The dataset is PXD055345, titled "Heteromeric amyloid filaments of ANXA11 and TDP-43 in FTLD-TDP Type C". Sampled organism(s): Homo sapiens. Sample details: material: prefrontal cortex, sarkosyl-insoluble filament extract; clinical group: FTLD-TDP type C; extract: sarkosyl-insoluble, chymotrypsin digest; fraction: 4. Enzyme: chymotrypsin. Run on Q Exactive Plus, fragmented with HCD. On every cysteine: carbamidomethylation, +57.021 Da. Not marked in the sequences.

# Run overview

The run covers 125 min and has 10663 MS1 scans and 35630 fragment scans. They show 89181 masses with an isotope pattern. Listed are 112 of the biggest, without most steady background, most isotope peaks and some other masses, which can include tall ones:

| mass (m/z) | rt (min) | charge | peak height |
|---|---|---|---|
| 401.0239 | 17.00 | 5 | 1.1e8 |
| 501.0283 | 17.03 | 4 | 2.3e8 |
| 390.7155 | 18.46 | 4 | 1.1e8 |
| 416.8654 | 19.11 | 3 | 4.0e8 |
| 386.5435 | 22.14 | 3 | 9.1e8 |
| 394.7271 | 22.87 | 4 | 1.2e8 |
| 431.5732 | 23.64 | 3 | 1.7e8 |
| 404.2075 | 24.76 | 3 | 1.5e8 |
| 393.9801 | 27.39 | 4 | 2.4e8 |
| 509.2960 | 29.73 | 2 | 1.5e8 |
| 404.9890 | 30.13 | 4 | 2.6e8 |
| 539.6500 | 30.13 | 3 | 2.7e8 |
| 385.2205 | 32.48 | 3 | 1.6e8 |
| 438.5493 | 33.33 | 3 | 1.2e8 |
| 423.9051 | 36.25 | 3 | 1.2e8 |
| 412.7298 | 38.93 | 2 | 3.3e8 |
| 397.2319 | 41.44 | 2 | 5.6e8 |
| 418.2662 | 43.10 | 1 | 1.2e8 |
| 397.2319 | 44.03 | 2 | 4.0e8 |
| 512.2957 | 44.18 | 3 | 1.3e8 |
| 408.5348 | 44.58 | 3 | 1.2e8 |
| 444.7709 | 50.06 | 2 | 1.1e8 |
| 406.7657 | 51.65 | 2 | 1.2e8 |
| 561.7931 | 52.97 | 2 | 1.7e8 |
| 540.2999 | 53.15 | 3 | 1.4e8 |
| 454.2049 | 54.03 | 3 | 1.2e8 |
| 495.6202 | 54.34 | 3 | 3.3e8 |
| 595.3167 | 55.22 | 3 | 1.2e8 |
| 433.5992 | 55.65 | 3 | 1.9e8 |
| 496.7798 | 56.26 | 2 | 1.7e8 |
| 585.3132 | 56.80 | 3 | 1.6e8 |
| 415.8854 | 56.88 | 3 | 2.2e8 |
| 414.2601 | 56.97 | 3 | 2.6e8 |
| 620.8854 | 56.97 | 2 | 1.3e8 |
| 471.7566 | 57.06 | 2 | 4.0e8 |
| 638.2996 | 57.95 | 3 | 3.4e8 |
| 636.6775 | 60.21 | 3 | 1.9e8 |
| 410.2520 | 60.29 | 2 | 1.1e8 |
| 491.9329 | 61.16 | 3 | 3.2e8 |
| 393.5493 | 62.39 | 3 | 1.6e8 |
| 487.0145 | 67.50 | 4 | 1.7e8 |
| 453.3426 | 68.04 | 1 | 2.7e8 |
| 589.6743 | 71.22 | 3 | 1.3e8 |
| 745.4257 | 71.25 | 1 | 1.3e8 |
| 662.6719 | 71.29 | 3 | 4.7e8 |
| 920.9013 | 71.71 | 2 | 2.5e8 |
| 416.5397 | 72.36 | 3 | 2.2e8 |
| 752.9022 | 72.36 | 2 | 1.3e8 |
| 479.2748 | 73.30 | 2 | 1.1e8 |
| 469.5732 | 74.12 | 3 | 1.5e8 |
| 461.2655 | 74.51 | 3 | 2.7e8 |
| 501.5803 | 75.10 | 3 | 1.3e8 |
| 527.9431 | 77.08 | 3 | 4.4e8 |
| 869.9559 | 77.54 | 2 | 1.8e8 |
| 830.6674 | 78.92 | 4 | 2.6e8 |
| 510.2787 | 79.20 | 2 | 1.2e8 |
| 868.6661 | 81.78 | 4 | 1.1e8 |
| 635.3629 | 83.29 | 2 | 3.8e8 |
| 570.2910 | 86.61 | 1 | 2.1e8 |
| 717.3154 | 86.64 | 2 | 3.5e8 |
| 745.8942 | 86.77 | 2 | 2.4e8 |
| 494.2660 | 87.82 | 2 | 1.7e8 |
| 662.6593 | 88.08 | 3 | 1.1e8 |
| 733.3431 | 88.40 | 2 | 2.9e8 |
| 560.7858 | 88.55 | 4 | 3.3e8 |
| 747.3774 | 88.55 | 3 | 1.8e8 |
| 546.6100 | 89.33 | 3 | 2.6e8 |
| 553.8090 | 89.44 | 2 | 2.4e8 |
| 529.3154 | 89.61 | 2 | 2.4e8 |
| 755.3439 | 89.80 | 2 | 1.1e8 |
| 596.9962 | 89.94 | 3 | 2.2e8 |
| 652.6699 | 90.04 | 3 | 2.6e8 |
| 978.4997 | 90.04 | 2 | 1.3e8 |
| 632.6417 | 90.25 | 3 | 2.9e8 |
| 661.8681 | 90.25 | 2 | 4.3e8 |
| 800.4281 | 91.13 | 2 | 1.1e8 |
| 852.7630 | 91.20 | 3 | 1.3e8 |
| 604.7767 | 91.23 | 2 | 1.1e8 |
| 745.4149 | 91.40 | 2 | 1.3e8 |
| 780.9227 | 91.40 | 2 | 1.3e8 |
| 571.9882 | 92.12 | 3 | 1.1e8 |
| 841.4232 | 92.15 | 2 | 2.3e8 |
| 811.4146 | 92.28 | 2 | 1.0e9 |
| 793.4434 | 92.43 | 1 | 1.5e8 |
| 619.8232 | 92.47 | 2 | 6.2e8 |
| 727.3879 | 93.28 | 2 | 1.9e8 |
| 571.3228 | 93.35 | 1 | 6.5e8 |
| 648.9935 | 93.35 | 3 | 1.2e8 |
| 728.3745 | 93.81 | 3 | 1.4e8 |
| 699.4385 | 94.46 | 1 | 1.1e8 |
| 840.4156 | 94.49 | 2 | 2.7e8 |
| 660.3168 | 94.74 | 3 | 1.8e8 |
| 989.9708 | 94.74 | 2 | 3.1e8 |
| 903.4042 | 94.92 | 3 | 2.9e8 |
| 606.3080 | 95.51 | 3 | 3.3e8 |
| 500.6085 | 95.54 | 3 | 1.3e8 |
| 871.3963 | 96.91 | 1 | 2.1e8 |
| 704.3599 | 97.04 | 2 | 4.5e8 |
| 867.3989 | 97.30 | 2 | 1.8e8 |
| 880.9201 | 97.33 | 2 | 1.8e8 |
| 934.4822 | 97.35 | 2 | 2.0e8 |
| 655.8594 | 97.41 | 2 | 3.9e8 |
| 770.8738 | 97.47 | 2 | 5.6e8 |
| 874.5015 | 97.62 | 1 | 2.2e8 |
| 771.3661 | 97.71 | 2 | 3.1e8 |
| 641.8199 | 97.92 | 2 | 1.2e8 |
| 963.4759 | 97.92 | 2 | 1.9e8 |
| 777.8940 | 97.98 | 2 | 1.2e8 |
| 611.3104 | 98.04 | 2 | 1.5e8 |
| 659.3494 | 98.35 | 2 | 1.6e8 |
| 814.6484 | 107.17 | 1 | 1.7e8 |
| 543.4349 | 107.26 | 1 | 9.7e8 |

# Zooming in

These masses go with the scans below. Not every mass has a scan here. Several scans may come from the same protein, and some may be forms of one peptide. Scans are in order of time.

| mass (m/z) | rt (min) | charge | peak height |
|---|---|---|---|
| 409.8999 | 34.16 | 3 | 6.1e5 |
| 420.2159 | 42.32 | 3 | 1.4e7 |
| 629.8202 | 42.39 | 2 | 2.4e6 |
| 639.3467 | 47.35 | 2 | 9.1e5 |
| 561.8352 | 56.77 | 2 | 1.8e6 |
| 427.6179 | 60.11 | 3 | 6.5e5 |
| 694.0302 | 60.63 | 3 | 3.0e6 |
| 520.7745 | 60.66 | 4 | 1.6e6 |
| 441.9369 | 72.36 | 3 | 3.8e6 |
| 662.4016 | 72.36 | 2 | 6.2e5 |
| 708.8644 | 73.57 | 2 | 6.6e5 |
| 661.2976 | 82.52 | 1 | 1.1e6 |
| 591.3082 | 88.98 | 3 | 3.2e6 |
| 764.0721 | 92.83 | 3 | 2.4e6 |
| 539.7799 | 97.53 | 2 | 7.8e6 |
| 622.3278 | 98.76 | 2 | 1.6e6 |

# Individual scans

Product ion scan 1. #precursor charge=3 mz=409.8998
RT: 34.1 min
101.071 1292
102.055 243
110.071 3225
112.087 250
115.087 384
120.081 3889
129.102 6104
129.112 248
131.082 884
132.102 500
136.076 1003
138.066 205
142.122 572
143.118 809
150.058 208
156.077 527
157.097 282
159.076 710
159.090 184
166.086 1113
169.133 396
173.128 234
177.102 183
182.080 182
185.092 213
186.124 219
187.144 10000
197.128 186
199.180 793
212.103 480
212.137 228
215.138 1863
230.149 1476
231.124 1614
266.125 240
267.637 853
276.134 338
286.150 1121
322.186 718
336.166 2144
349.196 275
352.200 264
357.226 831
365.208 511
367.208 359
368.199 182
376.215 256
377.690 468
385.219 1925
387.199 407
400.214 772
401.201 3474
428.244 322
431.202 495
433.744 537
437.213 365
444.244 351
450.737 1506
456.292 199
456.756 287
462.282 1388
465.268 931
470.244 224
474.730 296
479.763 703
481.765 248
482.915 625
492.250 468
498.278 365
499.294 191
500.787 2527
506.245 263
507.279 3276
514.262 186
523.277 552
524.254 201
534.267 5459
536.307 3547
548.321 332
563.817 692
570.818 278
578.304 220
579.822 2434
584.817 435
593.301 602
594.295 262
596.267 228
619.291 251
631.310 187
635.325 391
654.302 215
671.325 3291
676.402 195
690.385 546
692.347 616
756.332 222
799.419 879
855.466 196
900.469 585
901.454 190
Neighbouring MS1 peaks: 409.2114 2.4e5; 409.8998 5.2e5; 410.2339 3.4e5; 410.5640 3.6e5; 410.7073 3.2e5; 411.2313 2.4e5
Candidate peptides:
- TLITKHPDRF, probability 90%
Assigned peaks: 166.086 -> y(1); 322.186 -> y(2); 437.213 -> y(3); 534.267 -> y(4); 267.637 -> y(4)^2+; 671.325 -> y(5); 336.166 -> y(5)^2+; 799.419 -> y(6); 400.214 -> y(6)^2+; 900.469 -> y(7); 450.737 -> y(7)^2+; 507.279 -> y(8)^2+; 563.817 -> y(9)^2+; 376.215 -> y(9)^3+; 215.138 -> b(2); 654.302 -> y(5)-NH3; 498.278 -> y(8)-H2O^2+; 197.128 -> b(2)-H2O; 187.144 -> a(2); 212.137 -> internal-TK-H2O; 230.149 -> internal-TK; 349.196 -> internal-TKH-H2O; 367.208 -> internal-TKH; 506.245 -> internal-HPDR; 110.071 -> immonium H; 112.087 -> immonium R-NH3; 120.081 -> immonium F; 129.112 -> immonium R

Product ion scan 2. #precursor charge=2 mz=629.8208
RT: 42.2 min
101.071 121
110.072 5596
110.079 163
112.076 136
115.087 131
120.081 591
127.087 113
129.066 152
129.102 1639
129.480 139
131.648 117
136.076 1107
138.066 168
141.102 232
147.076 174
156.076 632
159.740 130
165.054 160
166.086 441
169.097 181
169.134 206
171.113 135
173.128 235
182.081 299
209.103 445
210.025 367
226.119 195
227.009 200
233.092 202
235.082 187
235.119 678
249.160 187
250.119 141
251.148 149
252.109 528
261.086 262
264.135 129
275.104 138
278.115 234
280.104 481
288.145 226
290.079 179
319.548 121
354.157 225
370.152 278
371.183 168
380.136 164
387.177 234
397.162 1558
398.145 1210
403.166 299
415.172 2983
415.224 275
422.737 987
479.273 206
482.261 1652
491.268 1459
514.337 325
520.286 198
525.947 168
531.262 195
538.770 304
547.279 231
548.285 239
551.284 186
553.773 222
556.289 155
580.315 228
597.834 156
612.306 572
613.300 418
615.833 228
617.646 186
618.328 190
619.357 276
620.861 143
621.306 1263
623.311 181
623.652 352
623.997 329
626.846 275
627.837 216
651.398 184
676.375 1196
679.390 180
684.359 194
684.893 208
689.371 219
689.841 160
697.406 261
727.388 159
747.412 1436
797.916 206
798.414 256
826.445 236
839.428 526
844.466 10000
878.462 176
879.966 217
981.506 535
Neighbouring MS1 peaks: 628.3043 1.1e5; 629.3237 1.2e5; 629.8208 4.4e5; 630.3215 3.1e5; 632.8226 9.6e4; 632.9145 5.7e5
Candidate peptides:
- YNHPAGPRTVF, probability 99%
Protein: Mitochondrial pyruvate carrier 2 (MPC2, O95563)
Assigned peaks: 166.086 -> y(1); 619.357 -> y(5); 676.375 -> y(6); 747.412 -> y(7); 844.466 -> y(8); 422.737 -> y(8)^2+; 491.268 -> y(9)^2+; 548.285 -> y(10)^2+; 278.115 -> b(2); 415.172 -> b(3); 547.279 -> b(10)^2+; 826.445 -> y(8)-H2O; 482.261 -> y(9)-H2O^2+; 261.086 -> b(2)-NH3; 397.162 -> b(3)-H2O; 398.145 -> b(3)-NH3; 538.770 -> b(10)-NH3^2+; 250.119 -> a(2); 387.177 -> a(3); 621.306 -> precursor-NH3^2+; 101.071 -> internal-AG-CO; 129.066 -> internal-AG; 141.102 -> internal-PA-CO; 169.097 -> internal-PA; 226.119 -> internal-PAG; 235.119 -> internal-HP; 252.109 -> internal-NH; 479.273 -> internal-PAGPR; 110.072 -> immonium H; 120.081 -> immonium F; 136.076 -> immonium Y

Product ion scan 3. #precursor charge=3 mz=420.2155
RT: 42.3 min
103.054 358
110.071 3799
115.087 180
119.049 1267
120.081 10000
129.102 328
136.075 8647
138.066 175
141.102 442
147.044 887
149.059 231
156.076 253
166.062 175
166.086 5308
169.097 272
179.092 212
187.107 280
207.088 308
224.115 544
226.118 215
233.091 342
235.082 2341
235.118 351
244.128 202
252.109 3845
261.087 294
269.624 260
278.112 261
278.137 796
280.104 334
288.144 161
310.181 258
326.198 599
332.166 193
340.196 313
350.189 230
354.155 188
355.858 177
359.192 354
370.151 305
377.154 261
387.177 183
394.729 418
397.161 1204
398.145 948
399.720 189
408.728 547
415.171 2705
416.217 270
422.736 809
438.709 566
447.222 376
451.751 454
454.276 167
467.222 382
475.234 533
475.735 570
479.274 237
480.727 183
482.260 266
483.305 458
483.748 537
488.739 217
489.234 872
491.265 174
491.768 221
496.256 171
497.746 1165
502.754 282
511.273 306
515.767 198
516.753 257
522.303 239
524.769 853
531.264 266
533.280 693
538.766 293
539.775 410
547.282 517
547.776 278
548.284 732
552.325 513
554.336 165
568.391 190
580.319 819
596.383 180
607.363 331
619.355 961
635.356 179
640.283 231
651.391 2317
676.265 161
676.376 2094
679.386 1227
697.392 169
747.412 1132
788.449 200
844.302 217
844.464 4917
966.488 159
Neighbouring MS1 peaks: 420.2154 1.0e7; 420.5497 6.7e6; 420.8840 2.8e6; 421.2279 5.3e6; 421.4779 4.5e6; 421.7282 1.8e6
The same neutral mass as scan 2, at another charge and at about the same time. Recurring here: scan 2's y(1), y(5), y(6), y(7), y(8), y(8)^2+, y(9)^2+ and y(10)^2+.
Candidate peptides:
- YNHPAGPRTVF, probability 99%
Protein: Mitochondrial pyruvate carrier 2 (MPC2, O95563)
Assigned peaks: 166.086 -> y(1); 522.303 -> y(4); 619.355 -> y(5); 310.181 -> y(5)^2+; 676.376 -> y(6); 747.412 -> y(7); 844.464 -> y(8); 422.736 -> y(8)^2+; 491.265 -> y(9)^2+; 548.284 -> y(10)^2+; 278.112 -> b(2); 415.171 -> b(3); 640.283 -> b(6); 447.222 -> b(8)^2+; 497.746 -> b(9)^2+; 547.282 -> b(10)^2+; 482.260 -> y(9)-H2O^2+; 539.775 -> y(10)-NH3^2+; 261.087 -> b(2)-NH3; 397.161 -> b(3)-H2O; 398.145 -> b(3)-NH3; 438.709 -> b(8)-NH3^2+; 488.739 -> b(9)-H2O^2+; 489.234 -> b(9)-NH3^2+; 538.766 -> b(10)-NH3^2+; 387.177 -> a(3); 141.102 -> internal-PA-CO; 169.097 -> internal-PA; 224.115 -> internal-NH-CO; 226.118 -> internal-PAG; 235.118 -> internal-HP; 252.109 -> internal-NH; 454.276 -> internal-PRTV; 479.274 -> internal-PAGPR; 580.319 -> internal-PAGPRT; 110.071 -> immonium H; 120.081 -> immonium F; 136.075 -> immonium Y

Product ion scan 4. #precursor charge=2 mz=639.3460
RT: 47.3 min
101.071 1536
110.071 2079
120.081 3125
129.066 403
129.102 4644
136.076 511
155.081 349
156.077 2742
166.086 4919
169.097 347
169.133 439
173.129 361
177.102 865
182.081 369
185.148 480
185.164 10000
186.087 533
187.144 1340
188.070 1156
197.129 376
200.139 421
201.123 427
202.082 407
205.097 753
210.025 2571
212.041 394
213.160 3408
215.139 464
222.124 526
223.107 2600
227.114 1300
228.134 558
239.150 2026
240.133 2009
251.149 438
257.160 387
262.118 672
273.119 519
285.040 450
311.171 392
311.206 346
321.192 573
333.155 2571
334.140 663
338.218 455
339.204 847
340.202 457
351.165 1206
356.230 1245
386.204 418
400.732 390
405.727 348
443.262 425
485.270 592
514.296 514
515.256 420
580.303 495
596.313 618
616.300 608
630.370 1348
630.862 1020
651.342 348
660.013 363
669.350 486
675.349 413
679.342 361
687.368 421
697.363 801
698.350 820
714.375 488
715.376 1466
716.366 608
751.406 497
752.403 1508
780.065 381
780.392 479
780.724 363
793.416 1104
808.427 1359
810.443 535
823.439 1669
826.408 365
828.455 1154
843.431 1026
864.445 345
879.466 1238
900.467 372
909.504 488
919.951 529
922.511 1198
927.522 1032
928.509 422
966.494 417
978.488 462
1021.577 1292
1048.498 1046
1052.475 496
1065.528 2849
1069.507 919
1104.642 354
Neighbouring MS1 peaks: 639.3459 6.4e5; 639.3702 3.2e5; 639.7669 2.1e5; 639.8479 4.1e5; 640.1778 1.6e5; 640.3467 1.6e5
Candidate peptides:
- VISNAKNTVQGF, probability 99%
Protein: Heat shock 70 kDa protein 4 (HSPA4, P34932)
Assigned peaks: 166.086 -> y(1); 223.107 -> y(2); 351.165 -> y(3); 793.416 -> y(7); 864.445 -> y(8); 978.488 -> y(9); 1065.528 -> y(10); 213.160 -> b(2); 485.270 -> b(5); 828.455 -> b(8); 927.522 -> b(9); 205.097 -> y(2)-H2O; 333.155 -> y(3)-H2O; 334.140 -> y(3)-NH3; 1048.498 -> y(10)-NH3; 810.443 -> b(8)-H2O; 405.727 -> b(8)-H2O^2+; 909.504 -> b(9)-H2O; 185.164 -> a(2); 273.119 -> internal-SNA; 386.204 -> internal-ISNA; 443.262 -> internal-KNTV; 101.071 -> immonium Q; 120.081 -> immonium F

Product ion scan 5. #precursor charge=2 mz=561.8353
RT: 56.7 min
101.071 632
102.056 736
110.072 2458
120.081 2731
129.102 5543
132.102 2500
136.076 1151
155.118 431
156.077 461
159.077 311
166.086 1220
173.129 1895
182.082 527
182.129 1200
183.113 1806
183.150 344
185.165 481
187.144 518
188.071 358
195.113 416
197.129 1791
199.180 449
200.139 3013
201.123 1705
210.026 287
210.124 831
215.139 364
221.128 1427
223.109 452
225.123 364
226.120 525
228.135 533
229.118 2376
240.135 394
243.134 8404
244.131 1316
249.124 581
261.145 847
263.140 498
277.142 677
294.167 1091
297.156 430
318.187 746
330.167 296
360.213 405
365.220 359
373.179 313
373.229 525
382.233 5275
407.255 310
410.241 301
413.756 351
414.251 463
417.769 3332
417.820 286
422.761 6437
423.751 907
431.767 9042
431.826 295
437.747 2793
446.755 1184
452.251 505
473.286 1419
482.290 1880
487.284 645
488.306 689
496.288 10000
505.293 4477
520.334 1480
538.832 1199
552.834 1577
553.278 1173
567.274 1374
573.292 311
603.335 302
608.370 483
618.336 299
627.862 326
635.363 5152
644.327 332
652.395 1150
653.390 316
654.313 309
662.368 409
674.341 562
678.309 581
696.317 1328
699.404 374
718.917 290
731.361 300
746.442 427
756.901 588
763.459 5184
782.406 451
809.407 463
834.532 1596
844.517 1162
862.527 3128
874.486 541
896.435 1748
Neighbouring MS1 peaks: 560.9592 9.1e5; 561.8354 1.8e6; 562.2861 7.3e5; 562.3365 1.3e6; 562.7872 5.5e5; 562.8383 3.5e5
Candidate peptides:
- HRLLDKVEL, probability 99%
Protein: Mitochondrial pyruvate carrier 2 (MPC2, O95563)
Assigned peaks: 132.102 -> y(1); 261.145 -> y(2); 360.213 -> y(3); 488.306 -> y(4); 603.335 -> y(5); 294.167 -> b(2); 407.255 -> b(3); 520.334 -> b(4); 635.363 -> b(5); 318.187 -> b(5)^2+; 763.459 -> b(6); 382.233 -> b(6)^2+; 862.527 -> b(7); 431.767 -> b(7)^2+; 496.288 -> b(8)^2+; 243.134 -> y(2)-H2O; 277.142 -> b(2)-NH3; 618.336 -> b(5)-NH3; 373.229 -> b(6)-H2O^2+; 844.517 -> b(7)-H2O; 422.761 -> b(7)-H2O^2+; 487.284 -> b(8)-H2O^2+; 834.532 -> a(7); 552.834 -> precursor-H2O^2+; 201.123 -> internal-LD-CO; 229.118 -> internal-LD; 244.131 -> internal-DK; 102.056 -> immonium E; 110.072 -> immonium H

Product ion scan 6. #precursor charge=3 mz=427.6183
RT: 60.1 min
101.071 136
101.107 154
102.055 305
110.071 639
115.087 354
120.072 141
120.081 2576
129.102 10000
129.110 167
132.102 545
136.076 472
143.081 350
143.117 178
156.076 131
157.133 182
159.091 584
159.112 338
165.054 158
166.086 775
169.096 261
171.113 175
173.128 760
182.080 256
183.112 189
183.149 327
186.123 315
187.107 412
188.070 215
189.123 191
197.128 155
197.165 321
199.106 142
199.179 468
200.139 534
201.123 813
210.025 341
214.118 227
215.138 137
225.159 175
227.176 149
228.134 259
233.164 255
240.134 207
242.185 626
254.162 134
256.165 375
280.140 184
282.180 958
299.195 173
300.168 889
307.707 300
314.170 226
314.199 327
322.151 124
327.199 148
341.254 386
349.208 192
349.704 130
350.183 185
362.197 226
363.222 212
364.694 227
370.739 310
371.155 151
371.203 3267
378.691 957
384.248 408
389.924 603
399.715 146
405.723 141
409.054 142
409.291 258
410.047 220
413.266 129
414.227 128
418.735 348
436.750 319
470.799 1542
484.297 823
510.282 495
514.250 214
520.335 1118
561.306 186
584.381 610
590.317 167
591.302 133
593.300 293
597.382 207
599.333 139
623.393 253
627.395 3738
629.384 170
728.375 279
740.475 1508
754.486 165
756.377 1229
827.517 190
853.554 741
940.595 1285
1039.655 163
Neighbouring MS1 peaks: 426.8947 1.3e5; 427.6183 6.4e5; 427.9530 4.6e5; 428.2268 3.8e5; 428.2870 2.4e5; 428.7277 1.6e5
Candidate peptides:
- LKVSIIPRGKGL, probability 99%
Protein: Mitochondrial inner membrane m-AAA protease component AFG3L2 (AFG3L2, Q9Y4W6)
Assigned peaks: 132.102 -> y(1); 189.123 -> y(2); 159.112 -> y(3)^2+; 627.395 -> y(6); 314.199 -> y(6)^2+; 740.475 -> y(7); 370.739 -> y(7)^2+; 853.554 -> y(8); 940.595 -> y(9); 470.799 -> y(9)^2+; 1039.655 -> y(10); 520.335 -> y(10)^2+; 584.381 -> y(11)^2+; 389.924 -> y(11)^3+; 242.185 -> b(2); 341.254 -> b(3); 171.113 -> y(2)-H2O; 225.159 -> b(2)-NH3; 101.107 -> immonium K

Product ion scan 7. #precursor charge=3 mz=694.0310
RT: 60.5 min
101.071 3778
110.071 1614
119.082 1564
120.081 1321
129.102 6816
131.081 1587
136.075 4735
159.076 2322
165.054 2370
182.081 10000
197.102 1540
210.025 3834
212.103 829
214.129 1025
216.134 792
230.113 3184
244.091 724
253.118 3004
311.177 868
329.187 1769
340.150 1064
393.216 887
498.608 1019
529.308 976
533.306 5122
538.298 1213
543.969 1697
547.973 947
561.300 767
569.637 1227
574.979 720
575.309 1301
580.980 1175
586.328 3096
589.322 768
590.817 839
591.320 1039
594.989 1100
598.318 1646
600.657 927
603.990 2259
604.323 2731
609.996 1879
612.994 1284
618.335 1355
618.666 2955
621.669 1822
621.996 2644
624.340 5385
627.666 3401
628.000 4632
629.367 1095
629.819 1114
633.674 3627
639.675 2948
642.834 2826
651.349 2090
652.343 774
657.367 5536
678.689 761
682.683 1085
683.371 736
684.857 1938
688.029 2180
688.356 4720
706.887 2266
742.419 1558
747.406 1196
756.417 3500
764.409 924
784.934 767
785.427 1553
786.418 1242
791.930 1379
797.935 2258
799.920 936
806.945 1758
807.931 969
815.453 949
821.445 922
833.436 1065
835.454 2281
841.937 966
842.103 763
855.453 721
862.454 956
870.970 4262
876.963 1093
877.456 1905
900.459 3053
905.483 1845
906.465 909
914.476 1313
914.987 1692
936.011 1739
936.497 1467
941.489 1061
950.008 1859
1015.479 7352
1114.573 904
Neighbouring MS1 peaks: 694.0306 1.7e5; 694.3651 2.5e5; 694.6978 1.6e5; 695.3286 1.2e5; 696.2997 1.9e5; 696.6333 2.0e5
Candidate peptides:
- GRITTGAQDDLRKVTQSAY, probability 99%
Protein: Mitochondrial inner membrane m-AAA protease component AFG3L2 (AFG3L2, Q9Y4W6)
Assigned peaks: 182.081 -> y(1); 253.118 -> y(2); 340.150 -> y(3); 533.306 -> y(9)^2+; 590.817 -> y(10)^2+; 214.129 -> b(2); 529.308 -> b(5); 586.328 -> b(6); 657.367 -> b(7); 329.187 -> b(7)^2+; 785.427 -> b(8); 393.216 -> b(8)^2+; 900.459 -> b(9); 1015.479 -> b(10); 642.834 -> b(12)^2+; 706.887 -> b(13)^2+; 756.417 -> b(14)^2+; 806.945 -> b(15)^2+; 870.970 -> b(16)^2+; 914.476 -> b(17)^2+; 950.008 -> b(18)^2+; 197.102 -> b(2)-NH3; 747.406 -> b(14)-H2O^2+; 797.935 -> b(15)-H2O^2+; 862.454 -> b(16)-NH3^2+; 905.483 -> b(17)-H2O^2+; 941.489 -> b(18)-NH3^2+; 688.029 -> precursor-H2O^3+; 688.356 -> precursor-NH3^3+; 131.081 -> internal-TG-CO; 159.076 -> internal-TG; 212.103 -> internal-TQ-H2O; 230.113 -> internal-TQ; 244.091 -> internal-QD; 101.071 -> immonium Q; 136.075 -> immonium Y; 591.320 -> y(10)^2+ M+1

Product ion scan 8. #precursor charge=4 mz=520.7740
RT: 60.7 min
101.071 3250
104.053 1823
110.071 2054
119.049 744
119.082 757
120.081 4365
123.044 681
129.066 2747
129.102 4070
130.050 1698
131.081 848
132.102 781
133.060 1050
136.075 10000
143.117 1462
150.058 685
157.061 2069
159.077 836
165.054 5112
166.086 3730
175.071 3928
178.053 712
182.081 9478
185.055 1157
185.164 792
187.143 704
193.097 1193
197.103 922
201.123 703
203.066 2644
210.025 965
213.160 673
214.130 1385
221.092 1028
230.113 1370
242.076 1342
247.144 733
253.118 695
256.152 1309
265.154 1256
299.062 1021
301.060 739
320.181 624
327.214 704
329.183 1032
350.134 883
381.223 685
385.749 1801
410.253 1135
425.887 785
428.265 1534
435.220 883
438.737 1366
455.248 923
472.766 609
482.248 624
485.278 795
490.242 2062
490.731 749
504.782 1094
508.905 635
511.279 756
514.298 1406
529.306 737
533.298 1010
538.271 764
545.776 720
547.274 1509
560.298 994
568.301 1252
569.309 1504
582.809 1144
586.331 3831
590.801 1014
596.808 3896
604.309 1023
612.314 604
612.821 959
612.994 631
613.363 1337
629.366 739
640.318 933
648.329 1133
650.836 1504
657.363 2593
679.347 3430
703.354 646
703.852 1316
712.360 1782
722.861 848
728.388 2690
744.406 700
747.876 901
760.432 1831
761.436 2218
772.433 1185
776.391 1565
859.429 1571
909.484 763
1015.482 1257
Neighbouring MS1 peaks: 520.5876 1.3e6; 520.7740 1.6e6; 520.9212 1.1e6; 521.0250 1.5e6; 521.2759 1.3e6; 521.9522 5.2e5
The same neutral mass as scan 7, in a different charge state and at about the same time. Recurring here: scan 7's b(5), b(6), b(7), b(7)^2+, b(10), y(1), y(2) and y(9)^2+.
Candidate peptides:
- GRITTGAQDDLRKVTQSAY, probability 99%
Protein: Mitochondrial inner membrane m-AAA protease component AFG3L2 (AFG3L2, Q9Y4W6)
Assigned peaks: 182.081 -> y(1); 253.118 -> y(2); 533.298 -> y(9)^2+; 648.329 -> y(11)^2+; 712.360 -> y(12)^2+; 747.876 -> y(13)^2+; 776.391 -> y(14)^2+; 214.130 -> b(2); 327.214 -> b(3); 428.265 -> b(4); 529.306 -> b(5); 265.154 -> b(5)^2+; 586.331 -> b(6); 657.363 -> b(7); 329.183 -> b(7)^2+; 1015.482 -> b(10); 703.354 -> y(12)-H2O^2+; 703.852 -> y(12)-NH3^2+; 197.103 -> b(2)-NH3; 410.253 -> b(4)-H2O; 256.152 -> b(5)-H2O^2+; 569.309 -> b(6)-NH3; 320.181 -> b(7)-H2O^2+; 230.113 -> internal-TGA; 101.071 -> immonium Q; 136.075 -> immonium Y

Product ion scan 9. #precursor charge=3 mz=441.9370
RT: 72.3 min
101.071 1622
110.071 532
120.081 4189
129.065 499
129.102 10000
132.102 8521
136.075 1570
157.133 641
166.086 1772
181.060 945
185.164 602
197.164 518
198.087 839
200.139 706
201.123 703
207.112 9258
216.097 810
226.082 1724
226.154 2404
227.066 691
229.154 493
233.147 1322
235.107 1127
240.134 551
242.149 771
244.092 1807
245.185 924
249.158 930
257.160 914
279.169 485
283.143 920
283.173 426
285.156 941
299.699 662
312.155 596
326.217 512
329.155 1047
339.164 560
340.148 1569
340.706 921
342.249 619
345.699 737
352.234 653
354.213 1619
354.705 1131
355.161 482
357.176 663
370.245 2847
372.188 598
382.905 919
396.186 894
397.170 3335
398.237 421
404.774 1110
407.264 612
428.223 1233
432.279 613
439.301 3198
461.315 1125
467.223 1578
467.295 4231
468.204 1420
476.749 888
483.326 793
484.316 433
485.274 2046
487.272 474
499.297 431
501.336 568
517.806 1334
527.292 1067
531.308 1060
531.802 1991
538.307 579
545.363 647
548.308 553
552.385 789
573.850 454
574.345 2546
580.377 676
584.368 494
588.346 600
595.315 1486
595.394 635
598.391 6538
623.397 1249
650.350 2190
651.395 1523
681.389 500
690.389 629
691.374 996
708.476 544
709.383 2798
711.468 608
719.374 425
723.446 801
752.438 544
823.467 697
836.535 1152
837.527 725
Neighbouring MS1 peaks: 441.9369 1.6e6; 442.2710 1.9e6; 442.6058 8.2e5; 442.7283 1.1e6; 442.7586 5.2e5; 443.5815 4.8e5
Candidate peptides:
- QDLGAKIPKGAIL, probability 99%
Protein: Mitochondrial inner membrane m-AAA protease component AFG3L2 (AFG3L2, Q9Y4W6)
Assigned peaks: 132.102 -> y(1); 245.185 -> y(2); 501.336 -> y(5); 598.391 -> y(6); 299.699 -> y(6)^2+; 711.468 -> y(7); 484.316 -> y(10)^2+; 244.092 -> b(2); 357.176 -> b(3); 823.467 -> b(8); 226.082 -> b(2)-H2O; 227.066 -> b(2)-NH3; 339.164 -> b(3)-H2O; 340.148 -> b(3)-NH3; 396.186 -> b(4)-H2O; 397.170 -> b(4)-NH3; 467.223 -> b(5)-H2O; 468.204 -> b(5)-NH3; 595.315 -> b(6)-H2O; 709.383 -> b(7)-NH3; 354.705 -> b(7)-H2O^2+; 531.308 -> b(11)-H2O^2+; 531.802 -> b(11)-NH3^2+; 588.346 -> b(12)-NH3^2+; 101.071 -> a(1); 216.097 -> a(2); 242.149 -> internal-LGA; 257.160 -> internal-GAK; 283.173 -> internal-PKG; 354.213 -> internal-PKGA; 370.245 -> internal-LGAK; 467.295 -> internal-PKGAI

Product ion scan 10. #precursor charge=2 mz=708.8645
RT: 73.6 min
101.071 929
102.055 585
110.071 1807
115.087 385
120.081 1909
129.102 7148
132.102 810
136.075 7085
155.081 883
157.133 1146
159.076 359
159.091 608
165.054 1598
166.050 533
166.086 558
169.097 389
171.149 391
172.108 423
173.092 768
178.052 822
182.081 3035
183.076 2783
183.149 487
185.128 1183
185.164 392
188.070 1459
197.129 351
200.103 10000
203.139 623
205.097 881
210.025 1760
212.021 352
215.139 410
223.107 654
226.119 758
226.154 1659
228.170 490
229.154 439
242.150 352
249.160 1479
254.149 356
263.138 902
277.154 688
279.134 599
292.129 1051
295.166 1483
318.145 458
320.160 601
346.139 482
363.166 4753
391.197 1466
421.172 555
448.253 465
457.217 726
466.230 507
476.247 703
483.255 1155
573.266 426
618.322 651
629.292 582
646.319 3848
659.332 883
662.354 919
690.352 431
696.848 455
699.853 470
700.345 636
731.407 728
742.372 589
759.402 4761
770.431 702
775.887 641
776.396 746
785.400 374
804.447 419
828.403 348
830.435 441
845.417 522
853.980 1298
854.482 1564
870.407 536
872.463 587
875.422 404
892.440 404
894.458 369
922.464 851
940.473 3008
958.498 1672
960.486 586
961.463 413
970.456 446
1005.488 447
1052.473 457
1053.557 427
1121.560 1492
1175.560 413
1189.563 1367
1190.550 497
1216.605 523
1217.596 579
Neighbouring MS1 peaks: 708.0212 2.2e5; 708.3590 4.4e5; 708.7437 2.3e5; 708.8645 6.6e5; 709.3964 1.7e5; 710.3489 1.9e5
Candidate peptides:
- AQYLPKEQYLY at M+1, probability 99%
Protein: Mitochondrial inner membrane m-AAA protease component AFG3L2 (AFG3L2, Q9Y4W6)
Assigned peaks: 182.081 -> y(1); 295.166 -> y(2); 940.473 -> y(7); 1053.557 -> y(8); 200.103 -> b(2); 363.166 -> b(3); 476.247 -> b(4); 830.435 -> b(7); 958.498 -> b(8); 1121.560 -> b(9); 277.154 -> y(2)-H2O; 922.464 -> y(7)-H2O; 183.076 -> b(2)-NH3; 346.139 -> b(3)-NH3; 172.108 -> a(2); 448.253 -> a(4); 699.853 -> precursor-NH3^2+; 421.172 -> internal-EQY; 483.255 -> internal-PKEQ; 646.319 -> internal-PKEQY; 759.402 -> internal-PKEQYL; 101.071 -> immonium Q; 102.055 -> immonium E; 136.075 -> immonium Y

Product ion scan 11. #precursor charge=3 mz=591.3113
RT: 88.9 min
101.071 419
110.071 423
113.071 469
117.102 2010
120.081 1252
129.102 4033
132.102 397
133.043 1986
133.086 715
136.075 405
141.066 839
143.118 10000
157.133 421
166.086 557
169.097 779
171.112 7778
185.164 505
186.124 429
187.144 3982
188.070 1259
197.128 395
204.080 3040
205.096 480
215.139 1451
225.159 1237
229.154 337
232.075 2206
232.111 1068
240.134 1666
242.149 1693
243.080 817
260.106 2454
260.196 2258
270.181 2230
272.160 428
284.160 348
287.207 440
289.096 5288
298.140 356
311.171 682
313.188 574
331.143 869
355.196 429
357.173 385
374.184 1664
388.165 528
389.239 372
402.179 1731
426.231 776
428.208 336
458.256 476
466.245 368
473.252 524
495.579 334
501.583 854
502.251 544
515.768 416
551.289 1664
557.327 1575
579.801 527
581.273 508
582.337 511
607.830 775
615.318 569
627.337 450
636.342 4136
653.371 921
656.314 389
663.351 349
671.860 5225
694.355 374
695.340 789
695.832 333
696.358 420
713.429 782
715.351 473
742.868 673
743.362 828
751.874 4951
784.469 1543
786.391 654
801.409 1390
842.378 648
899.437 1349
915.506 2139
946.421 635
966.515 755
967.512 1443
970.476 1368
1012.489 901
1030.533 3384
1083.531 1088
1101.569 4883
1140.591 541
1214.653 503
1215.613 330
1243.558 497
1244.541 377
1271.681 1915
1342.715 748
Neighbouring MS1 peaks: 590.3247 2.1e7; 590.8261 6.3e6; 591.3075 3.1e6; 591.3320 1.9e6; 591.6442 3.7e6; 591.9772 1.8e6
Candidate peptides:
- GLVCAGLADMARPAEKL, probability 99%
Protein: Mitochondrial pyruvate carrier 2 (MPC2, O95563)
Assigned peaks: 132.102 -> y(1); 260.196 -> y(2); 389.239 -> y(3); 557.327 -> y(5); 713.429 -> y(6); 784.469 -> y(7); 915.506 -> y(8); 458.256 -> y(8)^2+; 1030.533 -> y(9); 515.768 -> y(9)^2+; 1101.569 -> y(10); 551.289 -> y(10)^2+; 1214.653 -> y(11); 607.830 -> y(11)^2+; 1271.681 -> y(12); 636.342 -> y(12)^2+; 1342.715 -> y(13); 671.860 -> y(13)^2+; 751.874 -> y(14)^2+; 501.583 -> y(14)^3+; 801.409 -> y(15)^2+; 171.112 -> b(2); 270.181 -> b(3); 627.337 -> y(12)-H2O^2+; 663.351 -> y(13)-NH3^2+; 742.868 -> y(14)-H2O^2+; 743.362 -> y(14)-NH3^2+; 143.118 -> a(2); 169.097 -> internal-PA; 204.080 -> internal-CA-CO; 232.075 -> internal-CA; 232.111 -> internal-VC-CO; 242.149 -> internal-AGL; 260.106 -> internal-VC; 289.096 -> internal-CAG; 298.140 -> internal-PAE; 313.188 -> internal-AGLA; 331.143 -> internal-VCA; 388.165 -> internal-VCAG; 402.179 -> internal-CAGL; 426.231 -> internal-PAEK; 133.043 -> immonium C(cam)

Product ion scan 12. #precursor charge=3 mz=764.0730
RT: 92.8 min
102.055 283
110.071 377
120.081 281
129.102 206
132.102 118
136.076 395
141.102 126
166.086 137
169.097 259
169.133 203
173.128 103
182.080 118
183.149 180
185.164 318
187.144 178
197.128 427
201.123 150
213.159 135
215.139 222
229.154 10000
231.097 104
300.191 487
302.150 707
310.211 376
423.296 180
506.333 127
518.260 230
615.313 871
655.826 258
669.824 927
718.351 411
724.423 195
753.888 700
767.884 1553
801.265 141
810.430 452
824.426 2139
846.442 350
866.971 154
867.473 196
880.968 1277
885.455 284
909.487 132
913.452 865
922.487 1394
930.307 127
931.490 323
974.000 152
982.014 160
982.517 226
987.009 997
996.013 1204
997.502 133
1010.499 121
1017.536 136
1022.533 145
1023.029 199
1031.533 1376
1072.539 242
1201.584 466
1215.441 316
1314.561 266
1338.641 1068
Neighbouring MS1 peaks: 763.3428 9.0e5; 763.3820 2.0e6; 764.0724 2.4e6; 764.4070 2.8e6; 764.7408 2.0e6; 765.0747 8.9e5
Candidate peptides: unidentified

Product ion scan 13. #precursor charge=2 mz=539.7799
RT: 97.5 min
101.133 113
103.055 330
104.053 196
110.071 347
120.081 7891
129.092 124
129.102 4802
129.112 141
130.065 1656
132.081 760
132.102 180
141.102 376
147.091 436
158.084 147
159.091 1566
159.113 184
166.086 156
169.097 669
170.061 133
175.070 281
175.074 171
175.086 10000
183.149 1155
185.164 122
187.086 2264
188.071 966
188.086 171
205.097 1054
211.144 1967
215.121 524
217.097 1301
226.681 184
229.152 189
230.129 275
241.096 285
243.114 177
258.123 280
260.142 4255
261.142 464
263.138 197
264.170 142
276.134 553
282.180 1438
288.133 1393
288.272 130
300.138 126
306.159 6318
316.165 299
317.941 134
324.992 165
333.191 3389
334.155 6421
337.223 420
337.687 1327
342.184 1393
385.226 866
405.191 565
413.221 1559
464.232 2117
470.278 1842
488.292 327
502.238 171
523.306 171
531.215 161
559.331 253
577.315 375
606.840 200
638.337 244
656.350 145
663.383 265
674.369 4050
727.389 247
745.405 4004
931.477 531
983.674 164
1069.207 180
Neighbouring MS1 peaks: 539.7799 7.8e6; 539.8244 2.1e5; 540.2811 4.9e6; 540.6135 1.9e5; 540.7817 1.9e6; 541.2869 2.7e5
Candidate peptides:
- FWAPIMKW, probability 99%
Protein: Mitochondrial pyruvate carrier 2 (MPC2, O95563)
Assigned peaks: 205.097 -> y(1); 333.191 -> y(2); 464.232 -> y(3); 577.315 -> y(4); 674.369 -> y(5); 337.687 -> y(5)^2+; 745.405 -> y(6); 931.477 -> y(7); 334.155 -> b(2); 405.191 -> b(3); 502.238 -> b(4); 187.086 -> y(1)-H2O; 316.165 -> y(2)-NH3; 306.159 -> a(2); 141.102 -> internal-AP-CO; 169.097 -> internal-AP; 183.149 -> internal-PI-CO; 211.144 -> internal-PI; 230.129 -> internal-WA-CO; 258.123 -> internal-WA; 260.142 -> internal-MK; 282.180 -> internal-API; 342.184 -> internal-PIM; 413.221 -> internal-APIM; 470.278 -> internal-PIMK; 104.053 -> immonium M; 120.081 -> immonium F; 159.091 -> immonium W

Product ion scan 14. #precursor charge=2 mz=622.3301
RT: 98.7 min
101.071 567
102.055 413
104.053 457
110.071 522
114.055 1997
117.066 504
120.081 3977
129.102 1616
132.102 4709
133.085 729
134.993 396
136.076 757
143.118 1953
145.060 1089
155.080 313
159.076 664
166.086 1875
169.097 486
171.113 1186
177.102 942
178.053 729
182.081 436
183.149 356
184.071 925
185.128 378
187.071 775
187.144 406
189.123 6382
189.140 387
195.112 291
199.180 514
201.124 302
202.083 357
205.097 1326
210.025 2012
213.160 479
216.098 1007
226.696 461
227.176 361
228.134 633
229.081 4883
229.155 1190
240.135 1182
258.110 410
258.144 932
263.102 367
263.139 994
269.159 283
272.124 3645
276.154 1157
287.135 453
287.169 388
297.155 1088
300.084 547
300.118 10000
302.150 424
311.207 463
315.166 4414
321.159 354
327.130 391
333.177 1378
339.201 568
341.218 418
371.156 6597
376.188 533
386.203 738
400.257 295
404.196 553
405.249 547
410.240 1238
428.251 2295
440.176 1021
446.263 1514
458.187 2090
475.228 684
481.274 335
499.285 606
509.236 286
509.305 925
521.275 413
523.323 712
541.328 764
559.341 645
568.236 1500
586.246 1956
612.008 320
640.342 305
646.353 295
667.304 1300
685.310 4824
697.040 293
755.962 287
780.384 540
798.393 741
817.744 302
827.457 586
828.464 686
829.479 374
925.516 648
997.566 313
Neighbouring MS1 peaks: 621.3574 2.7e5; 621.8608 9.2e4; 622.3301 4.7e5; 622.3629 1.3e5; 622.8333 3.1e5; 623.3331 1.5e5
Candidate peptides:
- [+42.0106]-ADAASQVLLGSGL, probability 99%
Protein: Mitochondrial carrier homolog 2 (MTCH2, Q9Y6C9)
Assigned peaks: 132.102 -> y(1); 189.123 -> y(2); 276.154 -> y(3); 333.177 -> y(4); 446.263 -> y(5); 559.341 -> y(6); 114.055 -> b(1); 229.081 -> b(2); 300.118 -> b(3); 371.156 -> b(4); 458.187 -> b(5); 586.246 -> b(6); 685.310 -> b(7); 798.393 -> b(8); 171.113 -> y(2)-H2O; 258.144 -> y(3)-H2O; 315.166 -> y(4)-H2O; 428.251 -> y(5)-H2O; 541.328 -> y(6)-H2O; 997.566 -> y(11)-H2O; 440.176 -> b(5)-H2O; 568.236 -> b(6)-H2O; 667.304 -> b(7)-H2O; 780.384 -> b(8)-H2O; 272.124 -> a(3); 117.066 -> internal-GS-CO; 145.060 -> internal-GS; 159.076 -> internal-AS; 184.071 -> internal-GSG-H2O; 187.071 -> internal-DA; 199.180 -> internal-LL-CO; 202.083 -> internal-GSG; 213.160 -> internal-VL; 216.098 -> internal-SQ; 227.176 -> internal-LL; 228.134 -> internal-QV; 258.110 -> internal-DAA; 287.135 -> internal-ASQ; 341.218 -> internal-QVL; 386.203 -> internal-ASQV; 101.071 -> immonium Q

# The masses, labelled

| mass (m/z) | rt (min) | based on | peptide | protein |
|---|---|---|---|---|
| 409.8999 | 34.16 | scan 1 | TLITKHPDRF | - |
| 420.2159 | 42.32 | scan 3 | YNHPAGPRTVF | MPC2 |
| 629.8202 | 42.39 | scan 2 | YNHPAGPRTVF | MPC2 |
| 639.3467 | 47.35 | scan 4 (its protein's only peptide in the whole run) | VISNAKNTVQGF | HSPA4 (rests on one peptide) |
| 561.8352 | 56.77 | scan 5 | HRLLDKVEL | MPC2 |
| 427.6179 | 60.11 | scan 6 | LKVSIIPRGKGL | AFG3L2 |
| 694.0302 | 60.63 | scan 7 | GRITTGAQDDLRKVTQSAY | AFG3L2 |
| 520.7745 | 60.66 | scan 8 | GRITTGAQDDLRKVTQSAY | AFG3L2 |
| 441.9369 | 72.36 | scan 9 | QDLGAKIPKGAIL | AFG3L2 |
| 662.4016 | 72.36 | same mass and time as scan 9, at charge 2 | QDLGAKIPKGAIL | AFG3L2 |
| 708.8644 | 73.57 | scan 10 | AQYLPKEQYLY at M+1 | AFG3L2 |
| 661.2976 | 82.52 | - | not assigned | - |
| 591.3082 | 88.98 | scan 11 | GLVCAGLADMARPAEKL | MPC2 |
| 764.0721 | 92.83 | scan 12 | not assigned | - |
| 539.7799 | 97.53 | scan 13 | FWAPIMKW | MPC2 |
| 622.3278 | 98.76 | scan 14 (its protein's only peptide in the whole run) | [+42.0106]-ADAASQVLLGSGL | MTCH2 (rests on one peptide) |

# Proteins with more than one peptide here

- Scans 2, 3, 5, 11 and 13: 4 peptides of Mitochondrial pyruvate carrier 2 (MPC2, O95563). These scans cover residues 14-22 and 32-67 of its 127 residues.
- Scans 6, 7, 8, 9 and 10: 4 peptides of Mitochondrial inner membrane m-AAA protease component AFG3L2 (AFG3L2, Q9Y4W6). These scans cover residues 334-346, 592-603, 606-616 and 640-658 of its 797 residues.